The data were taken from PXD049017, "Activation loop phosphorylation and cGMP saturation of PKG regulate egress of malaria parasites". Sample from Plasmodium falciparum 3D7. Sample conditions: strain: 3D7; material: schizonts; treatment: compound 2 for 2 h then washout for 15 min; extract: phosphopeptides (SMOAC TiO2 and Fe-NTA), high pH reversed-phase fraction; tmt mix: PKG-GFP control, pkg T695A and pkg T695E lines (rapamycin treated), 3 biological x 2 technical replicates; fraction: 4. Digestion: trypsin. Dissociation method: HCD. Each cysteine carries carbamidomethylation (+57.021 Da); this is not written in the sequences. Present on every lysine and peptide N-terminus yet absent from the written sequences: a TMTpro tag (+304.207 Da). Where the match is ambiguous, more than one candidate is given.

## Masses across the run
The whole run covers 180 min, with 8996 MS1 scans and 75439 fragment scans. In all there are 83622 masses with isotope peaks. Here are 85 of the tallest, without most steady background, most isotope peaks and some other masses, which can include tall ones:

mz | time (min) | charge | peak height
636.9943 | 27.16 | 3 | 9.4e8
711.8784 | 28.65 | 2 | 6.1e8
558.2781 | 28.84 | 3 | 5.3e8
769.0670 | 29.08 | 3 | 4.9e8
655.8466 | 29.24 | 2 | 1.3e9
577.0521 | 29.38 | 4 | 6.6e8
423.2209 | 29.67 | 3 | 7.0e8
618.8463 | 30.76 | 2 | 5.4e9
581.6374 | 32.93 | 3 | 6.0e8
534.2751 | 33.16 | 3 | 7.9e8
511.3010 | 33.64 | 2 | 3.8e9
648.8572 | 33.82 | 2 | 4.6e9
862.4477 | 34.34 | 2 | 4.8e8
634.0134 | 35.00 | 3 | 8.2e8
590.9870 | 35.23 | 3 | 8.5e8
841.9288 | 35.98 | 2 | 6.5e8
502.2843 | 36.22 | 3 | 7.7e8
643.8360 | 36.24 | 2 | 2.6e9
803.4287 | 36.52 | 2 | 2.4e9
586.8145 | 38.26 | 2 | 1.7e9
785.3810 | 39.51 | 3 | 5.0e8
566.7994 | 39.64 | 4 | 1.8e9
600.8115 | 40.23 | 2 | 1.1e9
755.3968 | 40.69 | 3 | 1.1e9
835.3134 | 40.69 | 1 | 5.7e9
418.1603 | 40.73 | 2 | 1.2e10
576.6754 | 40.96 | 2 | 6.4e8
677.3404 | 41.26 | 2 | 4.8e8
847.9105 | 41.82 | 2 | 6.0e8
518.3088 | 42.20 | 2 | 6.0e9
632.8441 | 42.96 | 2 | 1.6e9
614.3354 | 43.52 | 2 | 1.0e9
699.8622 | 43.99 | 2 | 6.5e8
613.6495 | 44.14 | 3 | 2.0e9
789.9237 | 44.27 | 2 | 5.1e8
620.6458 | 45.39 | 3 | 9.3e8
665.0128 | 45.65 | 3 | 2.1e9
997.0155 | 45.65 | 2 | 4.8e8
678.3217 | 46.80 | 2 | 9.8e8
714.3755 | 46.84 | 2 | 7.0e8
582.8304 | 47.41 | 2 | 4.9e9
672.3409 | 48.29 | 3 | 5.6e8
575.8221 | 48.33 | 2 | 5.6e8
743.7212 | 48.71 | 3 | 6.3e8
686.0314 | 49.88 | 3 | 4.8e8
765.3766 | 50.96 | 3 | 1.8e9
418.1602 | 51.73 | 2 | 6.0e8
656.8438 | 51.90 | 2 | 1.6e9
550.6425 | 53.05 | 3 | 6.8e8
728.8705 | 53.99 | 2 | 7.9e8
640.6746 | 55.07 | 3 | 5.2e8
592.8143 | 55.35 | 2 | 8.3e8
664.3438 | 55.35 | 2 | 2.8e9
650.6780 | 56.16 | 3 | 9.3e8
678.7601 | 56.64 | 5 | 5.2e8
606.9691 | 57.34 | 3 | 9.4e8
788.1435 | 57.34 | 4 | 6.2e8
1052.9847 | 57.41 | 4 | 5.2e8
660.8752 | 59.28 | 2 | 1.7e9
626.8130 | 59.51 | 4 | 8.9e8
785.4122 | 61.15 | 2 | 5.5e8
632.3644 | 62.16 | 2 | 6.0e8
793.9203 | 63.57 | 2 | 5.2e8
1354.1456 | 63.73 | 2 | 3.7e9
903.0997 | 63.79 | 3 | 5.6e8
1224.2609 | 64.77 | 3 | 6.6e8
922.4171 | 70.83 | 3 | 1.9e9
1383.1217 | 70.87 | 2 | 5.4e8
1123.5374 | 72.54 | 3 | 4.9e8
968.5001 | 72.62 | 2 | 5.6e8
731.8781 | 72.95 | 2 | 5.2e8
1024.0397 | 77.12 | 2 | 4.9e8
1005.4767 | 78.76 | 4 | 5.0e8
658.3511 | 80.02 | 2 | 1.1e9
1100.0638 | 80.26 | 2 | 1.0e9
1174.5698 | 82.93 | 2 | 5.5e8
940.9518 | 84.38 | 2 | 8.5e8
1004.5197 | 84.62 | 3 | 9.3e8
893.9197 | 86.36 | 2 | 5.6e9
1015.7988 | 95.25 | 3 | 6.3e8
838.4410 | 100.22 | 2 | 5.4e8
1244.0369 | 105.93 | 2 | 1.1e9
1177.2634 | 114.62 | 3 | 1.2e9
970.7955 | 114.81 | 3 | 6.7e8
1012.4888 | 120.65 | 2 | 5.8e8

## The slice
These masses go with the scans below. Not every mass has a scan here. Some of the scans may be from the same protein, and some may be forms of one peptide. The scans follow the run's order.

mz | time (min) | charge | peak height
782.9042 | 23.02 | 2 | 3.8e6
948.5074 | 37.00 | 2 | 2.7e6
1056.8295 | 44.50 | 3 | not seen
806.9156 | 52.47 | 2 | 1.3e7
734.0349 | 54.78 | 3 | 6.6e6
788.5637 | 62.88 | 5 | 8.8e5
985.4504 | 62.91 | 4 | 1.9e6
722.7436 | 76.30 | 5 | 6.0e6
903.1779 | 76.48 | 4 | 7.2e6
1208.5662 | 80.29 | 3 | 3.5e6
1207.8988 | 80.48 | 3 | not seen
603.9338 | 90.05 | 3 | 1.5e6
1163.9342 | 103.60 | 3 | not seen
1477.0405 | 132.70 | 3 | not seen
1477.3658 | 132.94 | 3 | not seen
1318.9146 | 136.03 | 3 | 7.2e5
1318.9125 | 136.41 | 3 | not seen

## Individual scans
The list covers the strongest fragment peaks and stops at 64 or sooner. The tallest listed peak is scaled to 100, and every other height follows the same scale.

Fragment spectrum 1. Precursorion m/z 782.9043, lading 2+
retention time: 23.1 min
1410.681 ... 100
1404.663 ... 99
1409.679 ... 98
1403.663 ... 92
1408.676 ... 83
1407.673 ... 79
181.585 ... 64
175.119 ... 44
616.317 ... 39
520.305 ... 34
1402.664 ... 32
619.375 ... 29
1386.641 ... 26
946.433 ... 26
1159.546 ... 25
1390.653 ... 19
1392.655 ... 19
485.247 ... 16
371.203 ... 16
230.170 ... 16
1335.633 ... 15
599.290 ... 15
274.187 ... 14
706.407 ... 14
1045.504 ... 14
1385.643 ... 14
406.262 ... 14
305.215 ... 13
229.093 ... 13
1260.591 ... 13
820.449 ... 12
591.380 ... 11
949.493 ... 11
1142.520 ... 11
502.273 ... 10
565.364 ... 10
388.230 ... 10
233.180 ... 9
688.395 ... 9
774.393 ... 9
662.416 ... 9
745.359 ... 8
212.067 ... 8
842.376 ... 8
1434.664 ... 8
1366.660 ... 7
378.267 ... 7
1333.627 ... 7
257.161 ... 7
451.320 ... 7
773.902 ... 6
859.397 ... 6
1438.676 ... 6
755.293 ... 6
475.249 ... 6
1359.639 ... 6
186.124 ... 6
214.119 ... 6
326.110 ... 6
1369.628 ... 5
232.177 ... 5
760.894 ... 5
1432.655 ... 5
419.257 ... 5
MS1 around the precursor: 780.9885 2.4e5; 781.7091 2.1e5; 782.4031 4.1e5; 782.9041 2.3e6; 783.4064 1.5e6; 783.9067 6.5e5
Assignments:
* 175.119 = y1
* 257.161 = y2-NH3
* 274.187 = y2
* 305.215 = whole tag
* 371.203 = y3-NH3
* 378.267 = a1
* 388.230 = y3
* 406.262 = b1
* 485.247 = y4-NH3
* 502.273 = y4
* 520.305 = b2
* 591.380 = a3
* 599.290 = y5-NH3
* 616.317 = y5
* 619.375 = b3
* 688.395 = b4-H2O
* 706.407 = b4
* 745.359 = y6
* 773.902 = p-H2O++
* 774.393 = p-NH3++
* 820.449 = b5
* 842.376 = y7-NH3
* 859.397 = y7
* 946.433 = y8
* 949.493 = b6
* 1045.504 = y9
* 1142.520 = y10-NH3
* 1159.546 = y10
Suggested sequence: TNVSNENNNVR
Assignment confidence: 99%
Lower-ranked matches: none in contention

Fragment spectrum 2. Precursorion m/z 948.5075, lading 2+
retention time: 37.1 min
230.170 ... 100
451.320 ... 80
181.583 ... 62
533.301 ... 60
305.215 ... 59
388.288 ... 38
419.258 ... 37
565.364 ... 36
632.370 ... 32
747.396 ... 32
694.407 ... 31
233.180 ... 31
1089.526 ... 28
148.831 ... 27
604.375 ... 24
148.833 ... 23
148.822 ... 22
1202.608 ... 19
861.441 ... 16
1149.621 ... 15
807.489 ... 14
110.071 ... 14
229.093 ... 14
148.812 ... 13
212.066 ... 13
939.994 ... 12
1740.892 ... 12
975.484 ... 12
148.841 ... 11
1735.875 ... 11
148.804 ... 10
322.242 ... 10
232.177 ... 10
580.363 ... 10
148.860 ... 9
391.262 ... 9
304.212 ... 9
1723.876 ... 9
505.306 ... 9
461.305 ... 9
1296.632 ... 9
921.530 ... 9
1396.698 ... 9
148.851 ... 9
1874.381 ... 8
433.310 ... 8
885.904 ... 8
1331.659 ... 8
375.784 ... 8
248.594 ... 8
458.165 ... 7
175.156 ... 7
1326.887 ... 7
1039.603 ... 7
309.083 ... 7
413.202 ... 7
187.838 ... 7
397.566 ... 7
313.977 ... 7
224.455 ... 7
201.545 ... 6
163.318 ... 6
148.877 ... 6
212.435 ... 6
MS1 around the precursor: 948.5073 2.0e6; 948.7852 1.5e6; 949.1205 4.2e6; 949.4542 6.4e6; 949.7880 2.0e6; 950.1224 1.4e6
Assignments:
* 229.093 = internal NN
* 305.215 = whole tag
* 391.262 = a1
* 419.258 = b1
* 433.310 = y1-H2O
* 451.320 = y1
* 458.165 = internal DNNN
* 505.306 = a2
* 533.301 = b2
* 565.364 = y2
* 604.375 = a3
* 632.370 = b3
* 694.407 = y3
* 747.396 = b4
* 807.489 = y4
* 861.441 = b5
* 921.530 = y5
* 939.994 = p-NH3++
* 975.484 = b6
* 1089.526 = b7
* 1149.621 = y7
* 1202.608 = b8
* 1331.659 = b9
Suggested sequence: NNVDNNNIENK
Assignment confidence: 99%
Lower-ranked matches: none in contention

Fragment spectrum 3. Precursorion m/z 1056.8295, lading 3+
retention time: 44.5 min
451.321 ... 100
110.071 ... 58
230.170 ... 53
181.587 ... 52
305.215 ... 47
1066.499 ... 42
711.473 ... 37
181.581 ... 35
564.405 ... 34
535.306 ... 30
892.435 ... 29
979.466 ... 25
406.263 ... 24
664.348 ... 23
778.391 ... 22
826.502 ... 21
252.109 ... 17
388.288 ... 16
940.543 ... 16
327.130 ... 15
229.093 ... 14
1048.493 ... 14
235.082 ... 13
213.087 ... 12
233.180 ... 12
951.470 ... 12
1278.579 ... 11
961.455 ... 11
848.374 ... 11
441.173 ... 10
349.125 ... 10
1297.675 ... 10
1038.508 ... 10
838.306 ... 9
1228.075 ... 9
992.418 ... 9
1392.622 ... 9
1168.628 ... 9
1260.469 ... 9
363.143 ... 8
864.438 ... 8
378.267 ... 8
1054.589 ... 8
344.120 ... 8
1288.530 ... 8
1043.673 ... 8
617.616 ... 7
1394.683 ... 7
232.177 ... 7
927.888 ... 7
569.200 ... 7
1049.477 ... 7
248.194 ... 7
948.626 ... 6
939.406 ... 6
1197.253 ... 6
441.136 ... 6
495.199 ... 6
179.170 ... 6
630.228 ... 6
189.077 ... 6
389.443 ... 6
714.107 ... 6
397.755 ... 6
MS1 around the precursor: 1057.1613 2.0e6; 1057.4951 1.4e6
Assignments:
* 110.071 = H immonium
* 213.087 = internal PD
* 229.093 = internal NN
* 252.109 = internal NH
* 305.215 = whole tag
* 327.130 = internal PDN
* 344.120 = internal DNN
* 378.267 = a1
* 406.263 = b1
* 441.173 = internal PDNN
* 451.321 = y1
* 495.199 = internal NHNE
* 535.306 = b2
* 564.405 = y2
* 664.348 = b3
* 711.473 = y3
* 778.391 = b4
* 826.502 = y4
* 864.438 = a5
* 892.435 = b5
* 927.888 = b14-NH3++
* 940.543 = y5
* 951.470 = a6
* 961.455 = b6-H2O
* 979.466 = b6
* 992.418 = b15-NH3++
* 1038.508 = a7
* 1048.493 = b7-H2O
* 1049.477 = b7-NH3
* 1054.589 = y6
* 1066.499 = b7
* 1168.628 = y7
* 1278.579 = b9
* 1297.675 = y8
* 1392.622 = b10
* 1394.683 = y9-NH3
Suggested sequence: TEENNSSPDNNNHNENNNDFIK
Assignment confidence: 99%
Lower-ranked matches: none in contention

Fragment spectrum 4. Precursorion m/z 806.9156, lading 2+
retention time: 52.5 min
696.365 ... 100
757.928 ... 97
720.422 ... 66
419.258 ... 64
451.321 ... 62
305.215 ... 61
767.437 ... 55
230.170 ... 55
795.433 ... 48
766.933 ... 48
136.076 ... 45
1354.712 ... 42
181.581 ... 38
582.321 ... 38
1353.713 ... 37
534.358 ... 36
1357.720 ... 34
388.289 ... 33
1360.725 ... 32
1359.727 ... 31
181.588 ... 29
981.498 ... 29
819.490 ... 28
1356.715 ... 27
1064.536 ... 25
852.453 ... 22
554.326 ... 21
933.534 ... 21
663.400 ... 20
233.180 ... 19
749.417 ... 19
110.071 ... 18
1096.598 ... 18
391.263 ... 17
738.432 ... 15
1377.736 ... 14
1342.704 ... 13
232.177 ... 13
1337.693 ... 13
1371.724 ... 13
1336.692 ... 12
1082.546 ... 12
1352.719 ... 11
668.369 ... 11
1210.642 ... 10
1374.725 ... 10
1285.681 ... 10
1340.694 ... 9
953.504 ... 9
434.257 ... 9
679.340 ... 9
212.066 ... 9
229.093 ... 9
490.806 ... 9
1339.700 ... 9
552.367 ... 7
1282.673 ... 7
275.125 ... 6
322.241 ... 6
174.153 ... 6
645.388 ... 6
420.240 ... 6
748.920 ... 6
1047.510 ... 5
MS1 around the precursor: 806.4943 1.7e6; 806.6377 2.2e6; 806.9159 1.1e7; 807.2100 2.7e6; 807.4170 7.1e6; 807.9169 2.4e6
Assignments:
* 136.076 = Y immonium
* 305.215 = whole tag
* 391.263 = a1
* 419.258 = b1
* 451.321 = y1
* 534.358 = y2-H3PO4
* 554.326 = a2
* 582.321 = b2
* 663.400 = y3-H3PO4
* 668.369 = a3
* 679.340 = b3-NH3
* 696.365 = b3
* 720.422 = y4-H3PO4
* 757.928 = p-H3PO4++
* 767.437 = a4
* 795.433 = b4
* 819.490 = y5-H3PO4
* 852.453 = b5
* 933.534 = y6-H3PO4
* 953.504 = a6
* 981.498 = b6
* 1064.536 = b7-H3PO4
* 1096.598 = y7-H3PO4
Suggested sequence: NYNVGET(ph)K
Assignment confidence: 99%
Lower-ranked matches: none in contention

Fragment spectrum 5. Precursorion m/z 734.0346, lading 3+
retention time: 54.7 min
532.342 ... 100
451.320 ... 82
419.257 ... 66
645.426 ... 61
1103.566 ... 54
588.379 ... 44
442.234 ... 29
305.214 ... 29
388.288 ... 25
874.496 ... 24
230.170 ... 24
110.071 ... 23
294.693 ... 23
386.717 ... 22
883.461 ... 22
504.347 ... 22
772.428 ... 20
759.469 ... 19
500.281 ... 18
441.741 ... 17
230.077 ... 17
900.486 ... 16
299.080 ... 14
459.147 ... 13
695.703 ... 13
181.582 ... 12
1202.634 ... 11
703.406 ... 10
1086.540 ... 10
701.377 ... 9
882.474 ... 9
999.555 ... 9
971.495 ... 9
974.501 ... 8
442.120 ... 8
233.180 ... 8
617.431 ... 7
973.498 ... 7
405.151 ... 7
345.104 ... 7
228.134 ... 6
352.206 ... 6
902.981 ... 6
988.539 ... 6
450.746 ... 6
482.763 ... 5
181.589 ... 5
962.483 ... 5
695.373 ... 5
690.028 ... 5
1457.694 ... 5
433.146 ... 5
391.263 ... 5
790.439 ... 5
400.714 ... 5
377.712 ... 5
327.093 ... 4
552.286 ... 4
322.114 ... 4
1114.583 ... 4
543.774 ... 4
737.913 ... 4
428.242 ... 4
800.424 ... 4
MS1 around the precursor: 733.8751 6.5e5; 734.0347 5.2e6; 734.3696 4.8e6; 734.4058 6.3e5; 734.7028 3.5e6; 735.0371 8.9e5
Assignments:
* 110.071 = H immonium
* 228.134 = internal IN
* 230.077 = internal ND
* 294.693 = y2++
* 305.214 = whole tag
* 345.104 = internal DND
* 352.206 = y3++
* 386.717 = y4-H3PO4++
* 391.263 = a1
* 419.257 = b1
* 450.746 = y5-H3PO4++
* 451.320 = y1
* 459.147 = internal NDND
* 500.281 = y6-H3PO4++
* 504.347 = a2
* 532.342 = b2
* 588.379 = y2
* 617.431 = a3
* 645.426 = b3
* 701.377 = p-H3PO4+++
* 703.406 = y3
* 759.469 = b4
* 772.428 = y4-H3PO4
* 874.496 = b5
* 900.486 = y5-H3PO4
* 988.539 = b6
* 999.555 = y6-H3PO4
* 1086.540 = b7-NH3
* 1103.566 = b7
* 1114.583 = y7-H3PO4
* 1202.634 = b8
* 1457.694 = y10-H3PO4
Suggested sequence: NIINDNDVQS(ph)DHK
Assignment confidence: 99%
Lower-ranked matches: none in contention

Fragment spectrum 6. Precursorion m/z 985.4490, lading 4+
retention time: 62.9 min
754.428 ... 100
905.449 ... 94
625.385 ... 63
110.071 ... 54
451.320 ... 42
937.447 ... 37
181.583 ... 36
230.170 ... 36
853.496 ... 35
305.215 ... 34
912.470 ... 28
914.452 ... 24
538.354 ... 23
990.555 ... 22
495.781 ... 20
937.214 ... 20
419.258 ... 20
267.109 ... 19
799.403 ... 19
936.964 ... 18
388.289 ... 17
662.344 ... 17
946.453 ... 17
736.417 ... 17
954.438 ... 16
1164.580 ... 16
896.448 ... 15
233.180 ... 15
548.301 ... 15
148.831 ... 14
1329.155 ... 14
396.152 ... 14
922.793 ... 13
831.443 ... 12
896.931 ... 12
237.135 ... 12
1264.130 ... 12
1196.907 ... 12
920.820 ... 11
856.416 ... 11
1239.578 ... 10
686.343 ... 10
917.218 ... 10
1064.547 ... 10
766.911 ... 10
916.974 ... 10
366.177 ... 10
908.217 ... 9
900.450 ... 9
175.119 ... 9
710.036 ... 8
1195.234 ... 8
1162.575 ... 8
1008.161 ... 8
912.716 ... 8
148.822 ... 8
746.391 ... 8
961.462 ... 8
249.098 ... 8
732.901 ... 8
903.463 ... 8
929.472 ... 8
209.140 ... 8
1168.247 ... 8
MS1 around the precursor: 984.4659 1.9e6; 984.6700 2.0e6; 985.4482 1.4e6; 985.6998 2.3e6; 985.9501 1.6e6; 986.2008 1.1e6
Assignments:
* 110.071 = H immonium
* 305.215 = whole tag
* 366.177 = internal EHV
* 396.152 = internal EEH
* 419.258 = b1
* 451.320 = y1
* 495.781 = y6++
* 538.354 = y2
* 548.301 = b2
* 625.385 = y3
* 662.344 = b3
* 736.417 = y4-H2O
* 754.428 = y4
* 766.911 = b8-H3PO4++
* 799.403 = b4
* 853.496 = y5
* 900.450 = b5
* 990.555 = y6
Suggested sequence: NENHTMKS(ph)QES(ph)S(ph)QVIEEEHVESSK
Assignment confidence: 90%
Lower-ranked matches: none in contention

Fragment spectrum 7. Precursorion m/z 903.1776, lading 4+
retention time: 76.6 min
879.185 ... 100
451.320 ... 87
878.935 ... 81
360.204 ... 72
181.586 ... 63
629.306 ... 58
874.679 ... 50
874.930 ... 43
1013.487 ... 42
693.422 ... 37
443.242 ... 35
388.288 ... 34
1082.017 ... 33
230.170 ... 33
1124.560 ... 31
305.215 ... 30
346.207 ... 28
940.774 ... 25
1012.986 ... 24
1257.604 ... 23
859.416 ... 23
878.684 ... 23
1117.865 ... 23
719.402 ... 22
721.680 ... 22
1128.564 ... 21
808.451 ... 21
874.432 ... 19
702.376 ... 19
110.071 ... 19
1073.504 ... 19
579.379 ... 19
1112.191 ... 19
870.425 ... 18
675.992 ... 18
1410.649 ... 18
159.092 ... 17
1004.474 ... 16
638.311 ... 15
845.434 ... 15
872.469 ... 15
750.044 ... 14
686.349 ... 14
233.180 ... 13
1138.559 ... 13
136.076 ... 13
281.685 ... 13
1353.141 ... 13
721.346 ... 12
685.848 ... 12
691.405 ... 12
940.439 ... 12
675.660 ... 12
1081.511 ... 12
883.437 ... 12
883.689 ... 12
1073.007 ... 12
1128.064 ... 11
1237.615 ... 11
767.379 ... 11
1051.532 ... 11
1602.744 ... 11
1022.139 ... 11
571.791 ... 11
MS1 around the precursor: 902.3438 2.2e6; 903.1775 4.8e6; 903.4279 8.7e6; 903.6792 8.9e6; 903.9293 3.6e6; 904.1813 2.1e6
Assignments:
* 110.071 = H immonium
* 136.076 = Y immonium
* 159.092 = W immonium
* 305.215 = whole tag
* 360.204 = b3++
* 443.242 = b5-H3PO4++
* 451.320 = y1
* 571.791 = b7-H3PO4++
* 579.379 = y2
* 629.306 = b8-H3PO4++
* 685.848 = b9-H3PO4++
* 686.349 = b9-H3PO4++ 13C
* 691.405 = a3
* 693.422 = y3
* 702.376 = b3-NH3
* 719.402 = b3
* 767.379 = b10-H3PO4++
* 808.451 = y4
* 878.684 = p-H3PO4++++
* 878.935 = p-H3PO4++++ 13C
* 879.185 = p-H3PO4++++ 13C2
* 1012.986 = b14-H3PO4++
* 1013.487 = b14-H3PO4++ 13C
* 1051.532 = y6
* 1081.511 = b15-H3PO4++
* 1128.064 = y15++
* 1128.564 = y15++ 13C
* 1237.615 = y7
* 1257.604 = b8-H3PO4
Suggested sequence: REEPS(ph)QEDLYGYRDHIWNEDNQK
Assignment confidence: 99%
Lower-ranked matches: none in contention

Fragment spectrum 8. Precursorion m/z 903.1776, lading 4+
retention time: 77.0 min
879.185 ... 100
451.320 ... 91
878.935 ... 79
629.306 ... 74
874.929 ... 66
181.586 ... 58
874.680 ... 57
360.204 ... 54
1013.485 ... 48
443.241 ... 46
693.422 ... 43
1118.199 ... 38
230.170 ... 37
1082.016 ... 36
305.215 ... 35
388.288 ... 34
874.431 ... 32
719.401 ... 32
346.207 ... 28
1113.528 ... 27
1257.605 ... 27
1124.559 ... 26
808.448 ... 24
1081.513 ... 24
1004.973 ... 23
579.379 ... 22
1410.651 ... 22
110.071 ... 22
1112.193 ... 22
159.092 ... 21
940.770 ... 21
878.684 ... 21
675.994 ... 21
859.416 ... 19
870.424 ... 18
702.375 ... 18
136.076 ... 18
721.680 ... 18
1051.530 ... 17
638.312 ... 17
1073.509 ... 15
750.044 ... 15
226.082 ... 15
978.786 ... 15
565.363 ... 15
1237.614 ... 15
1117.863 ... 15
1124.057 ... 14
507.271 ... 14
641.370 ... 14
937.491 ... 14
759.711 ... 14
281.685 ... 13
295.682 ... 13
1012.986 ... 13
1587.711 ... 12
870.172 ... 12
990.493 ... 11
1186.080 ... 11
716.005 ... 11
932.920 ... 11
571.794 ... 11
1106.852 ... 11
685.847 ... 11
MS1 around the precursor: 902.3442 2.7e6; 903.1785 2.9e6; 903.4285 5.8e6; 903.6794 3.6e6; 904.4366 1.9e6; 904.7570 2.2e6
Same precursor as scan 7 and at about the same time. The peaks in common include that scan's b3, b3++, y1, y2, y3, y4, y6 and y7.
Assignments:
* 110.071 = H immonium
* 136.076 = Y immonium
* 159.092 = W immonium
* 295.682 = b2++
* 305.215 = whole tag
* 360.204 = b3++
* 443.241 = b5-H3PO4++
* 451.320 = y1
* 507.271 = b6-H3PO4++
* 571.794 = b7-H3PO4++
* 579.379 = y2
* 629.306 = b8-H3PO4++
* 685.847 = b9-H3PO4++
* 693.422 = y3
* 702.375 = b3-NH3
* 719.401 = b3
* 808.448 = y4
* 878.684 = p-H3PO4++++
* 878.935 = p-H3PO4++++ 13C
* 879.185 = p-H3PO4++++ 13C2
* 937.491 = y5
* 1012.986 = b14-H3PO4++
* 1051.530 = y6
* 1081.513 = b15-H3PO4++
* 1082.016 = b15-H3PO4++ 13C
* 1237.614 = y7
* 1257.605 = b8-H3PO4
Suggested sequence: REEPS(ph)QEDLYGYRDHIWNEDNQK
Assignment confidence: 99%
Lower-ranked matches: none in contention

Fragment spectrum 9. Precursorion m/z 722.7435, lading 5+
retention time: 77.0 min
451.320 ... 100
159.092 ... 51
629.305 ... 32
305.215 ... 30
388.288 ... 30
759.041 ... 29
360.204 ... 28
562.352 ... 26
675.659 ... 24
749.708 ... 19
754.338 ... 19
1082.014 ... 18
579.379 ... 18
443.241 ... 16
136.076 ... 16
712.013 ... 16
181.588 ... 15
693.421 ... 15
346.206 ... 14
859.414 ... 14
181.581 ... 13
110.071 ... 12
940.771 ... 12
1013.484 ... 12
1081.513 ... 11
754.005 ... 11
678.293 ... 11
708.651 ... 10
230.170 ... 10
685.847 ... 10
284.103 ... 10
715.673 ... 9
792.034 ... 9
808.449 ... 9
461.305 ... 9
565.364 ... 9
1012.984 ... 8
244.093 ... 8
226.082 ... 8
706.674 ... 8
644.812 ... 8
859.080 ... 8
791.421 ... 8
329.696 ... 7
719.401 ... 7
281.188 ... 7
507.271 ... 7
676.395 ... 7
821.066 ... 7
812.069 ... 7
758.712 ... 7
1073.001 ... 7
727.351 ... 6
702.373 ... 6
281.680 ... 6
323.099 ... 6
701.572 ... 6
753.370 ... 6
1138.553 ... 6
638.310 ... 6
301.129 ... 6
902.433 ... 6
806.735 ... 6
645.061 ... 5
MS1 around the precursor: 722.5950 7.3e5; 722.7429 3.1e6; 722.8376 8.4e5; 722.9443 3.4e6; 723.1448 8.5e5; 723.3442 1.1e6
The same neutral mass as scan 7, in a different charge state and at about the same time. Shared peaks include that scan's b3, b3++, y1, y2, y3 and y4.
Assignments:
* 110.071 = H immonium
* 136.076 = Y immonium
* 159.092 = W immonium
* 226.082 = internal NE-H2O
* 244.093 = internal NE
* 281.680 = y2-NH3++
* 301.129 = internal WN
* 305.215 = whole tag
* 360.204 = b3++
* 443.241 = b5-H3PO4++
* 451.320 = y1
* 507.271 = b6-H3PO4++
* 579.379 = y2
* 629.305 = b8-H3PO4++
* 676.395 = y3-NH3
* 678.293 = b8++
* 685.847 = b9-H3PO4++
* 693.421 = y3
* 702.373 = b3-NH3
* 719.401 = b3
* 754.005 = b15+++
* 754.338 = b15+++ 13C
* 791.421 = y4-NH3
* 808.449 = y4
* 1012.984 = b14-H3PO4++
* 1013.484 = b14-H3PO4++ 13C
* 1081.513 = b15-H3PO4++
* 1082.014 = b15-H3PO4++ 13C
Suggested sequence: REEPS(ph)QEDLYGYRDHIWNEDNQK
Assignment confidence: 99%
Lower-ranked matches: none in contention

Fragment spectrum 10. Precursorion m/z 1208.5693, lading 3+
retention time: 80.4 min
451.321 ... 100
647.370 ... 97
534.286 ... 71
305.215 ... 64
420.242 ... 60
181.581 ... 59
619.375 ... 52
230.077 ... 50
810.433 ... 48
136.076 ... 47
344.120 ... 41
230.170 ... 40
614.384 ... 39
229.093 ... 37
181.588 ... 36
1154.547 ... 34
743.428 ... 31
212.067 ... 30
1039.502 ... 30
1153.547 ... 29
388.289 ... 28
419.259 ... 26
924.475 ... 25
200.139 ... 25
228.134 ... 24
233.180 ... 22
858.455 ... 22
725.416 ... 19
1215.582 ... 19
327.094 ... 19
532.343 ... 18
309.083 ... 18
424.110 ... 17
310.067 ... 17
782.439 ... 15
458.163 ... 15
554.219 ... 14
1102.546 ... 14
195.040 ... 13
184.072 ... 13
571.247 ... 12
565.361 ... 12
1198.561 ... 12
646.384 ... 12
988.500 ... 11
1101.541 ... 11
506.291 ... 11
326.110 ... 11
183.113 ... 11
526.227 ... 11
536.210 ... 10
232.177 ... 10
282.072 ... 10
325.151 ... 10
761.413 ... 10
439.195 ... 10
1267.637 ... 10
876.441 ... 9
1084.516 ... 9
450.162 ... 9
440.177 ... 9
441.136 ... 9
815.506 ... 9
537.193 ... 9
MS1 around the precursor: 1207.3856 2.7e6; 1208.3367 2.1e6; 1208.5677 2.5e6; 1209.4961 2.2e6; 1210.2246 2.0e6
Assignments:
* 136.076 = Y immonium
* 200.139 = internal NI-CO
* 228.134 = internal NI
* 229.093 = internal NN
* 230.077 = internal ND
* 305.215 = whole tag
* 344.120 = internal NDN
* 420.242 = b1
* 451.321 = y1
* 458.163 = internal NNDN
* 506.291 = a2
* 534.286 = b2
* 614.384 = y2
* 619.375 = a3
* 647.370 = b3
* 725.416 = y3-H2O
* 743.428 = y3
* 782.439 = a4
* 810.433 = b4
* 858.455 = y4
* 924.475 = b5
* 1039.502 = b6
* 1084.516 = y6-NH3
* 1101.541 = y6
* 1102.546 = y6 13C
* 1153.547 = b7
* 1154.547 = b7 13C
* 1198.561 = y7-NH3
* 1215.582 = y7
Suggested sequence: DNIYNDNINNDNINNDNINNEDEYK selected as M+2
Assignment confidence: 80%
Lower-ranked matches: none in contention

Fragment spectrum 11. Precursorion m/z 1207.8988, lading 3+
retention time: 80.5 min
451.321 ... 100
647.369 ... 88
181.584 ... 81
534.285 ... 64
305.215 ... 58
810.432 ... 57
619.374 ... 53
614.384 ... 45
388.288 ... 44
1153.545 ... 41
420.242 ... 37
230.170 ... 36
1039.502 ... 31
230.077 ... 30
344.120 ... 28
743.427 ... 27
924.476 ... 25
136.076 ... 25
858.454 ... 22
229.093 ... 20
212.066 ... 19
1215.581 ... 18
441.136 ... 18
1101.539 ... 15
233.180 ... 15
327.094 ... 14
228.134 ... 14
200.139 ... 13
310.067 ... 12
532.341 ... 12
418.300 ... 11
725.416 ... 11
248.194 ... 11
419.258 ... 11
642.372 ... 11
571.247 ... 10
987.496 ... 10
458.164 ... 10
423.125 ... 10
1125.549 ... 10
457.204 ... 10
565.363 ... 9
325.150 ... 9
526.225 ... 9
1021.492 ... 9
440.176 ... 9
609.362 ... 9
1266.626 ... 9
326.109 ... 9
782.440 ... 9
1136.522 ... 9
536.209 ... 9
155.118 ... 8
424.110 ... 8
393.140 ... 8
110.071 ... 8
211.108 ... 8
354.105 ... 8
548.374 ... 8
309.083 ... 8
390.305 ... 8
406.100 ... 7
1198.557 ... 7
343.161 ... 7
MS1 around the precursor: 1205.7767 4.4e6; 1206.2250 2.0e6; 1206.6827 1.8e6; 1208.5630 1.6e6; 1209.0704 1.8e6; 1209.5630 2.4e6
Assignments:
* 136.076 = Y immonium
* 200.139 = internal NI-CO
* 228.134 = internal NI
* 229.093 = internal NN
* 230.077 = internal ND
* 305.215 = whole tag
* 343.161 = internal DNI
* 344.120 = internal NDN
* 393.140 = internal YND
* 420.242 = b1
* 451.321 = y1
* 457.204 = internal NDNI
* 458.164 = internal NNDN
* 534.285 = b2
* 614.384 = y2
* 619.374 = a3
* 647.369 = b3
* 725.416 = y3-H2O
* 743.427 = y3
* 782.440 = a4
* 810.432 = b4
* 858.454 = y4
* 924.476 = b5
* 987.496 = y5
* 1021.492 = b6-H2O
* 1039.502 = b6
* 1101.539 = y6
* 1125.549 = a7
* 1136.522 = b7-NH3
* 1153.545 = b7
* 1198.557 = y7-NH3
* 1215.581 = y7
* 1266.626 = b8
Suggested sequence: DNIYNDNINNDNINNDNINNEDEYK
Assignment confidence: 99%
Lower-ranked matches: none in contention

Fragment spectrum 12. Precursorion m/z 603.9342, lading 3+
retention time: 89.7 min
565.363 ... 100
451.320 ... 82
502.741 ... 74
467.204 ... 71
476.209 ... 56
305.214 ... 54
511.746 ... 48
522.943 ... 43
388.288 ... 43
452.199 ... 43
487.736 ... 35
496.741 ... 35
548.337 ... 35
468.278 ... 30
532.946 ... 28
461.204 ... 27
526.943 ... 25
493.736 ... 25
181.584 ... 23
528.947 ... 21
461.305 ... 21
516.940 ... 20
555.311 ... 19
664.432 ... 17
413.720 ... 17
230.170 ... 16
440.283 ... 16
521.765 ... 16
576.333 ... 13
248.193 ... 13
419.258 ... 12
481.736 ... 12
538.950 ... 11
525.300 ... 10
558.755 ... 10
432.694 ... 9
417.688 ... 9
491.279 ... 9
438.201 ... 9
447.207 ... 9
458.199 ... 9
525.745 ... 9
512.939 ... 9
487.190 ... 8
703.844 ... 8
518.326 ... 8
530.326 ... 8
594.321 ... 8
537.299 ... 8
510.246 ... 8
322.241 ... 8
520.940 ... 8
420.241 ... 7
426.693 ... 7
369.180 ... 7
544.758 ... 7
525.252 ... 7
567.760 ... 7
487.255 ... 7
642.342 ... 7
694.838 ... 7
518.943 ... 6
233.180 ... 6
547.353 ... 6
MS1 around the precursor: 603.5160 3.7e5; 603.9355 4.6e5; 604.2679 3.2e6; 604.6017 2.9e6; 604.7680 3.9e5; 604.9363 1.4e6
Assignments: none
Suggested sequence: not identified

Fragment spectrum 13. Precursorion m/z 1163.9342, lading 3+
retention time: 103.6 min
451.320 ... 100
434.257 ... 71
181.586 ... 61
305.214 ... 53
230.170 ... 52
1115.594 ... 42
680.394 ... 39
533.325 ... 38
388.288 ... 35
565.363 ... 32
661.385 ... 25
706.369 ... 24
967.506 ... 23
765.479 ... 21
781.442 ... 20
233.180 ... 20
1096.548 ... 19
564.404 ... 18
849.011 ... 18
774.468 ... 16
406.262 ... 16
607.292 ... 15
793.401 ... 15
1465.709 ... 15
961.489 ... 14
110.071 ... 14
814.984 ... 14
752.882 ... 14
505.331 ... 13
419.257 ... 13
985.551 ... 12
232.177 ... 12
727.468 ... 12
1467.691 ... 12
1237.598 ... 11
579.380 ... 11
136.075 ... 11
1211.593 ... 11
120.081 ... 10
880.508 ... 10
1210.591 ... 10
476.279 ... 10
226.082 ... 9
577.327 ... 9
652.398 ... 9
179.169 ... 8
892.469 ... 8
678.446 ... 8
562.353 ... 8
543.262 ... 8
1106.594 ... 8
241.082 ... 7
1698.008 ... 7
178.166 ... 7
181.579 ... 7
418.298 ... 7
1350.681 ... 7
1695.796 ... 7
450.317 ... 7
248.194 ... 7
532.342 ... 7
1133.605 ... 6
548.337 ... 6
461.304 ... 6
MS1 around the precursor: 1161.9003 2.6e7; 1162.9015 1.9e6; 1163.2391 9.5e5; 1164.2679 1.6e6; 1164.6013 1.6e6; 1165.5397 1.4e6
Assignments:
* 120.081 = F immonium
* 136.075 = Y immonium
* 305.214 = whole tag
* 406.262 = a1
* 434.257 = b1
* 451.320 = y1
* 505.331 = a2
* 533.325 = b2
* 564.404 = y2
* 652.398 = a3
* 680.394 = b3
* 727.468 = y3
* 781.442 = b4
* 849.011 = y9-H3PO4++
* 967.506 = b6
* 985.551 = y5
* 1096.548 = b7
* 1210.591 = b8
* 1211.593 = b8 13C
* 1467.691 = b10
* 1695.796 = b12
Suggested sequence: EVFTGEENQEVEPS(ph)IKEEYIK
Assignment confidence: 99%
Lower-ranked matches: none in contention

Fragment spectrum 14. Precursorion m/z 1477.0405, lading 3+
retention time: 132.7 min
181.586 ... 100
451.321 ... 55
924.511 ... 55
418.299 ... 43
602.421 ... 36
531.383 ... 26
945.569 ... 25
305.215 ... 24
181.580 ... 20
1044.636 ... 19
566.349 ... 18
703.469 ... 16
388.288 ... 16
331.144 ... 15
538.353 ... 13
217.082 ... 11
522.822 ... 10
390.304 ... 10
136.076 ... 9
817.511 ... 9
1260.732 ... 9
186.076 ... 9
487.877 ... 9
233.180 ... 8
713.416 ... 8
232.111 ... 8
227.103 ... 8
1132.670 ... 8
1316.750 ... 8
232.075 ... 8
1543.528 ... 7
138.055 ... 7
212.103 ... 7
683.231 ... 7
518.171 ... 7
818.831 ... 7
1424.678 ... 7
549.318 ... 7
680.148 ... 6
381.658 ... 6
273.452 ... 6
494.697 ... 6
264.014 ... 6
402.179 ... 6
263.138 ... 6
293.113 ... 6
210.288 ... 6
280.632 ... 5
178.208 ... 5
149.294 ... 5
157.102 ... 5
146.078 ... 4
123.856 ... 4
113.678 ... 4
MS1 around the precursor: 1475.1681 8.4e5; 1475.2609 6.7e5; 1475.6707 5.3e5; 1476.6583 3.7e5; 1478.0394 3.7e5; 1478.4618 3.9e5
Assignments:
* 136.076 = Y immonium
* 212.103 = internal PN
* 217.082 = internal SE
* 232.075 = internal AC
* 263.138 = internal VY
* 305.215 = whole tag
* 331.144 = internal ACV
* 390.304 = a1
* 402.179 = internal ACVA
* 418.299 = b1
* 451.321 = y1
* 531.383 = b2
* 549.318 = y2-NH3
* 566.349 = y2
* 602.421 = b3
* 703.469 = b4
* 713.416 = y3
* 817.511 = b5
* 924.511 = y5
* 945.569 = b6
* 1044.636 = b7
* 1316.750 = b11
Suggested sequence: LLATNQVSGAGLASEEDGVVYACVAQGEES(ph)DPNFDK
Assignment confidence: 60%
Lower-ranked matches: LLATNQVSGAGLAS(ph)EEDGVVYACVAQGEESDPNFDK [20%]; LLATNQVSGAGLASEEDGVVY(ph)ACVAQGEESDPNFDK [5%]
The site of the modification is ambiguous.

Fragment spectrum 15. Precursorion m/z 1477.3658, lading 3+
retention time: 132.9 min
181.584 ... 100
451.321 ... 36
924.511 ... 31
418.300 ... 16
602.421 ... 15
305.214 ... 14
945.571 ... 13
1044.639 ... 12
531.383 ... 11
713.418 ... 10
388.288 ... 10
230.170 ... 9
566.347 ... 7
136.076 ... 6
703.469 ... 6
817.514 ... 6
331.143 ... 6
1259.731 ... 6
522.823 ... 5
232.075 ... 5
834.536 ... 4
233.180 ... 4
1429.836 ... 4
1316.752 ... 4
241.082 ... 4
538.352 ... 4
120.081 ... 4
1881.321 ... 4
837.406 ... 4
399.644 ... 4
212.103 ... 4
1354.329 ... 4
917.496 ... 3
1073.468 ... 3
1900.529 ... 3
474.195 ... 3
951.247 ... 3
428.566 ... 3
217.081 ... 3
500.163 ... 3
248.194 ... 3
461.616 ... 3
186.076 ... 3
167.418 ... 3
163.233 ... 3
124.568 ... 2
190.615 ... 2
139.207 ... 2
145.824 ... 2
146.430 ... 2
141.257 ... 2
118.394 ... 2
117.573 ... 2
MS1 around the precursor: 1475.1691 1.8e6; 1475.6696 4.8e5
Assignments:
* 120.081 = F immonium
* 136.076 = Y immonium
* 212.103 = internal PN
* 217.081 = internal SE
* 232.075 = internal AC
* 305.214 = whole tag
* 331.143 = internal ACV
* 418.300 = b1
* 451.321 = y1
* 474.195 = internal DPNF
* 531.383 = b2
* 566.347 = y2
* 602.421 = b3
* 703.469 = b4
* 713.418 = y3
* 817.514 = b5
* 924.511 = y5
* 945.571 = b6
* 1044.639 = b7
* 1259.731 = b10
* 1316.752 = b11
* 1429.836 = b12
Suggested sequence: LLATNQVSGAGLASEEDGVVYACVAQGEES(ph)DPNFDK selected as M+1
Assignment confidence: 50%
Lower-ranked matches: LLATNQVSGAGLAS(ph)EEDGVVYACVAQGEESDPNFDK selected as M+1 [15%]; LLATNQVSGAGLAS(ph)EEDGVVYACVAQ(deam)GEESDPNFDK [10%]; LLATNQVSGAGLASEEDGVVY(ph)ACVAQGEESDPNFDK selected as M+1 [10%]

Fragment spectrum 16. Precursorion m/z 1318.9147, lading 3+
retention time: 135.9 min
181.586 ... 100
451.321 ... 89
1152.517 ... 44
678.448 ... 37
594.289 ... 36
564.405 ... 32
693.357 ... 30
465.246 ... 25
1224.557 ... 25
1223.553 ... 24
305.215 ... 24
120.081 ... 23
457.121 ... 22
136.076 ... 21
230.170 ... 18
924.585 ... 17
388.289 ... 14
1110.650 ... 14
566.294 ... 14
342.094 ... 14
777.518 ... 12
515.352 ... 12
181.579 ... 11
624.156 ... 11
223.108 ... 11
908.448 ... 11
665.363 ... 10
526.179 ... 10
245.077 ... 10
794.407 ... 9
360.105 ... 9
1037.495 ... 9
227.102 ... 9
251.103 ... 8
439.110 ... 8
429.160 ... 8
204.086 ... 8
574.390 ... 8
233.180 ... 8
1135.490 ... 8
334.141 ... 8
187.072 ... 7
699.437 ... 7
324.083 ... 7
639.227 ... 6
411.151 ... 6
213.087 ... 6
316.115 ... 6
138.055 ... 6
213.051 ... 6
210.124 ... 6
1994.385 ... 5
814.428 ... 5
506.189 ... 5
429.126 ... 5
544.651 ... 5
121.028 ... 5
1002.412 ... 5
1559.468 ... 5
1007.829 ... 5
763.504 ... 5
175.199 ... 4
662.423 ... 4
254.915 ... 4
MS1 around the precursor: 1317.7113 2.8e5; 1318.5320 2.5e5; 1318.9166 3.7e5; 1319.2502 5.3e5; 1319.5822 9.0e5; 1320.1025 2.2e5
Assignments:
* 120.081 = F immonium
* 136.076 = Y immonium
* 187.072 = internal DA
* 223.108 = internal SY-CO
* 245.077 = internal ED
* 251.103 = internal SY
* 305.215 = whole tag
* 316.115 = internal EDA
* 334.141 = internal FEG
* 342.094 = internal DED-H2O
* 360.105 = internal DED
* 451.321 = y1
* 465.246 = b1
* 564.405 = y2
* 566.294 = a2
* 594.289 = b2
* 624.156 = internal PS(ph)DED
* 665.363 = a3
* 678.448 = y3
* 693.357 = b3
* 777.518 = y4
* 794.407 = b4
* 908.448 = b5
* 924.585 = y5
* 1037.495 = b6
* 1110.650 = y7
* 1135.490 = b7-NH3
* 1152.517 = b7
* 1223.553 = b8
* 1224.557 = b8 13C
Suggested sequence: CEVTNEDAPS(ph)DEDISYEDDFEGEFVNLK
Assignment confidence: 50%
Lower-ranked matches: CEVTNEDAPSDEDIS(ph)YEDDFEGEFVNLK [40%]; CEVTNEDAPSDEDISY(ph)EDDFEGEFVNLK [10%]
The site of the modification is ambiguous.

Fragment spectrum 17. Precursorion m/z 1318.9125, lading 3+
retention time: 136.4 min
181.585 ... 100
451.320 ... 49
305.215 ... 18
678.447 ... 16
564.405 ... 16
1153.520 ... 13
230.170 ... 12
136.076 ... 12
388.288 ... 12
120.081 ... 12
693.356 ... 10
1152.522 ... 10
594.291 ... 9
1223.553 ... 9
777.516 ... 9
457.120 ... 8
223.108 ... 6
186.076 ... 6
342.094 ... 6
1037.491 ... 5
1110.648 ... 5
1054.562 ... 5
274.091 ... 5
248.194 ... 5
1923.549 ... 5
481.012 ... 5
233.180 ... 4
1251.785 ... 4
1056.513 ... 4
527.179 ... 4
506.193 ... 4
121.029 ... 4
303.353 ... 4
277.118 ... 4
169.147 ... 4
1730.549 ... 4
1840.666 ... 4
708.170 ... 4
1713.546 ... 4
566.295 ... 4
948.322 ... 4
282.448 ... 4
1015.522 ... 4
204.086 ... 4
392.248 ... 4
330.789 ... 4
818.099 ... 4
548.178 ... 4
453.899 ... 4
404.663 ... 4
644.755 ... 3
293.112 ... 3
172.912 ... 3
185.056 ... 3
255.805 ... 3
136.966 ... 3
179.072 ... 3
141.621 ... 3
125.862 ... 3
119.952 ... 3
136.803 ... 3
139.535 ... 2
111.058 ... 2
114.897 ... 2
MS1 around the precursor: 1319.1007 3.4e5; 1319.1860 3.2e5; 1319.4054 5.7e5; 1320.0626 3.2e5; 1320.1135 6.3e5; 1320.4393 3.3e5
Assignments:
* 120.081 = F immonium
* 136.076 = Y immonium
* 305.215 = whole tag
* 451.320 = y1
* 564.405 = y2
* 566.295 = a2
* 594.291 = b2
* 678.447 = y3
* 693.356 = b3
* 777.516 = y4
* 1037.491 = b6
* 1110.648 = y7
* 1152.522 = b7
* 1153.520 = b7 13C
* 1223.553 = b8
Suggested sequence: CEVTNEDAPSDEDIS(ph)YEDDFEGEFVNLK
Assignment confidence: 40%
Lower-ranked matches: CEVTNEDAPS(ph)DEDISYEDDFEGEFVNLK [40%]; CEVTNEDAPSDEDISY(ph)EDDFEGEFVNLK [10%]
The site of the modification is ambiguous.

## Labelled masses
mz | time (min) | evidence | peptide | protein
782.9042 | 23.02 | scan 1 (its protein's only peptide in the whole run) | TNVSNENNNVR | General transcription factor TFIIB (Q8I237) (rests on one peptide)
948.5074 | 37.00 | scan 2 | NNVDNNNIENK | protein-serine/threonine phosphatase (Q8IJR8)
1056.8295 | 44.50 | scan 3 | TEENNSSPDNNNHNENNNDFIK | protein-serine/threonine phosphatase (Q8IJR8)
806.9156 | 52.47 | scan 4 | NYNVGET(ph)K | Histone-lysine N-methyltransferase SET7 (Q8IIL1)
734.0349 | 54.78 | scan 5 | NIINDNDVQS(ph)DHK | protein-serine/threonine phosphatase (Q8IJR8)
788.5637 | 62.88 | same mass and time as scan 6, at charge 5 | NENHTMKS(ph)QES(ph)S(ph)QVIEEEHVESSK | protein-serine/threonine phosphatase (Q8IJR8)
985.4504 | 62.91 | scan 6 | NENHTMKS(ph)QES(ph)S(ph)QVIEEEHVESSK | protein-serine/threonine phosphatase (Q8IJR8)
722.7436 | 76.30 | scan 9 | REEPS(ph)QEDLYGYRDHIWNEDNQK | Histone-lysine N-methyltransferase SET7 (Q8IIL1)
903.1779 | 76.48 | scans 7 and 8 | REEPS(ph)QEDLYGYRDHIWNEDNQK | Histone-lysine N-methyltransferase SET7 (Q8IIL1)
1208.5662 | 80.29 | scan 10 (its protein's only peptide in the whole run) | DNIYNDNINNDNINNDNINNEDEYK selected as M+2 (uncertain) | Merozoite surface protein 10 (C6KT44), if the peptide is right (rests on one peptide)
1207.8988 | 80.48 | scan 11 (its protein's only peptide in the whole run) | DNIYNDNINNDNINNDNINNEDEYK | Merozoite surface protein 10 (C6KT44) (rests on one peptide)
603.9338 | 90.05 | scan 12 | not assigned | -
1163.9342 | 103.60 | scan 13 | EVFTGEENQEVEPS(ph)IKEEYIK | protein-serine/threonine phosphatase (Q8IJR8)
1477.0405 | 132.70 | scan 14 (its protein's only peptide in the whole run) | LLATNQVSGAGLASEEDGVVYACVAQGEES(ph)DPNFDK (site uncertain) | Pfn (rests on one peptide)
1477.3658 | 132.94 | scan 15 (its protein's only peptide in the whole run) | LLATNQVSGAGLASEEDGVVYACVAQGEES(ph)DPNFDK selected as M+1 (modification uncertain) | Pfn (rests on one peptide)
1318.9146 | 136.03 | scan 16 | CEVTNEDAPS(ph)DEDISYEDDFEGEFVNLK (site uncertain) | protein-serine/threonine phosphatase (Q8IJR8)
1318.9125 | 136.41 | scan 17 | CEVTNEDAPSDEDIS(ph)YEDDFEGEFVNLK (site uncertain) | protein-serine/threonine phosphatase (Q8IJR8)

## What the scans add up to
- Scans 2, 3, 5, 6, 13, 16 and 17: 6 peptides of protein-serine/threonine phosphatase (PF3D7_1012700, Q8IJR8). These scans cover residues 43-63, 71-81, 131-152, 165-177 and 1062-1113 of its 1438 residues.
- Scans 4, 7, 8 and 9: 2 peptides of Histone-lysine N-methyltransferase SET7 (PF3D7_1115200, Q8IIL1). These scans cover residues 67-89 and 159-166 of its 793 residues.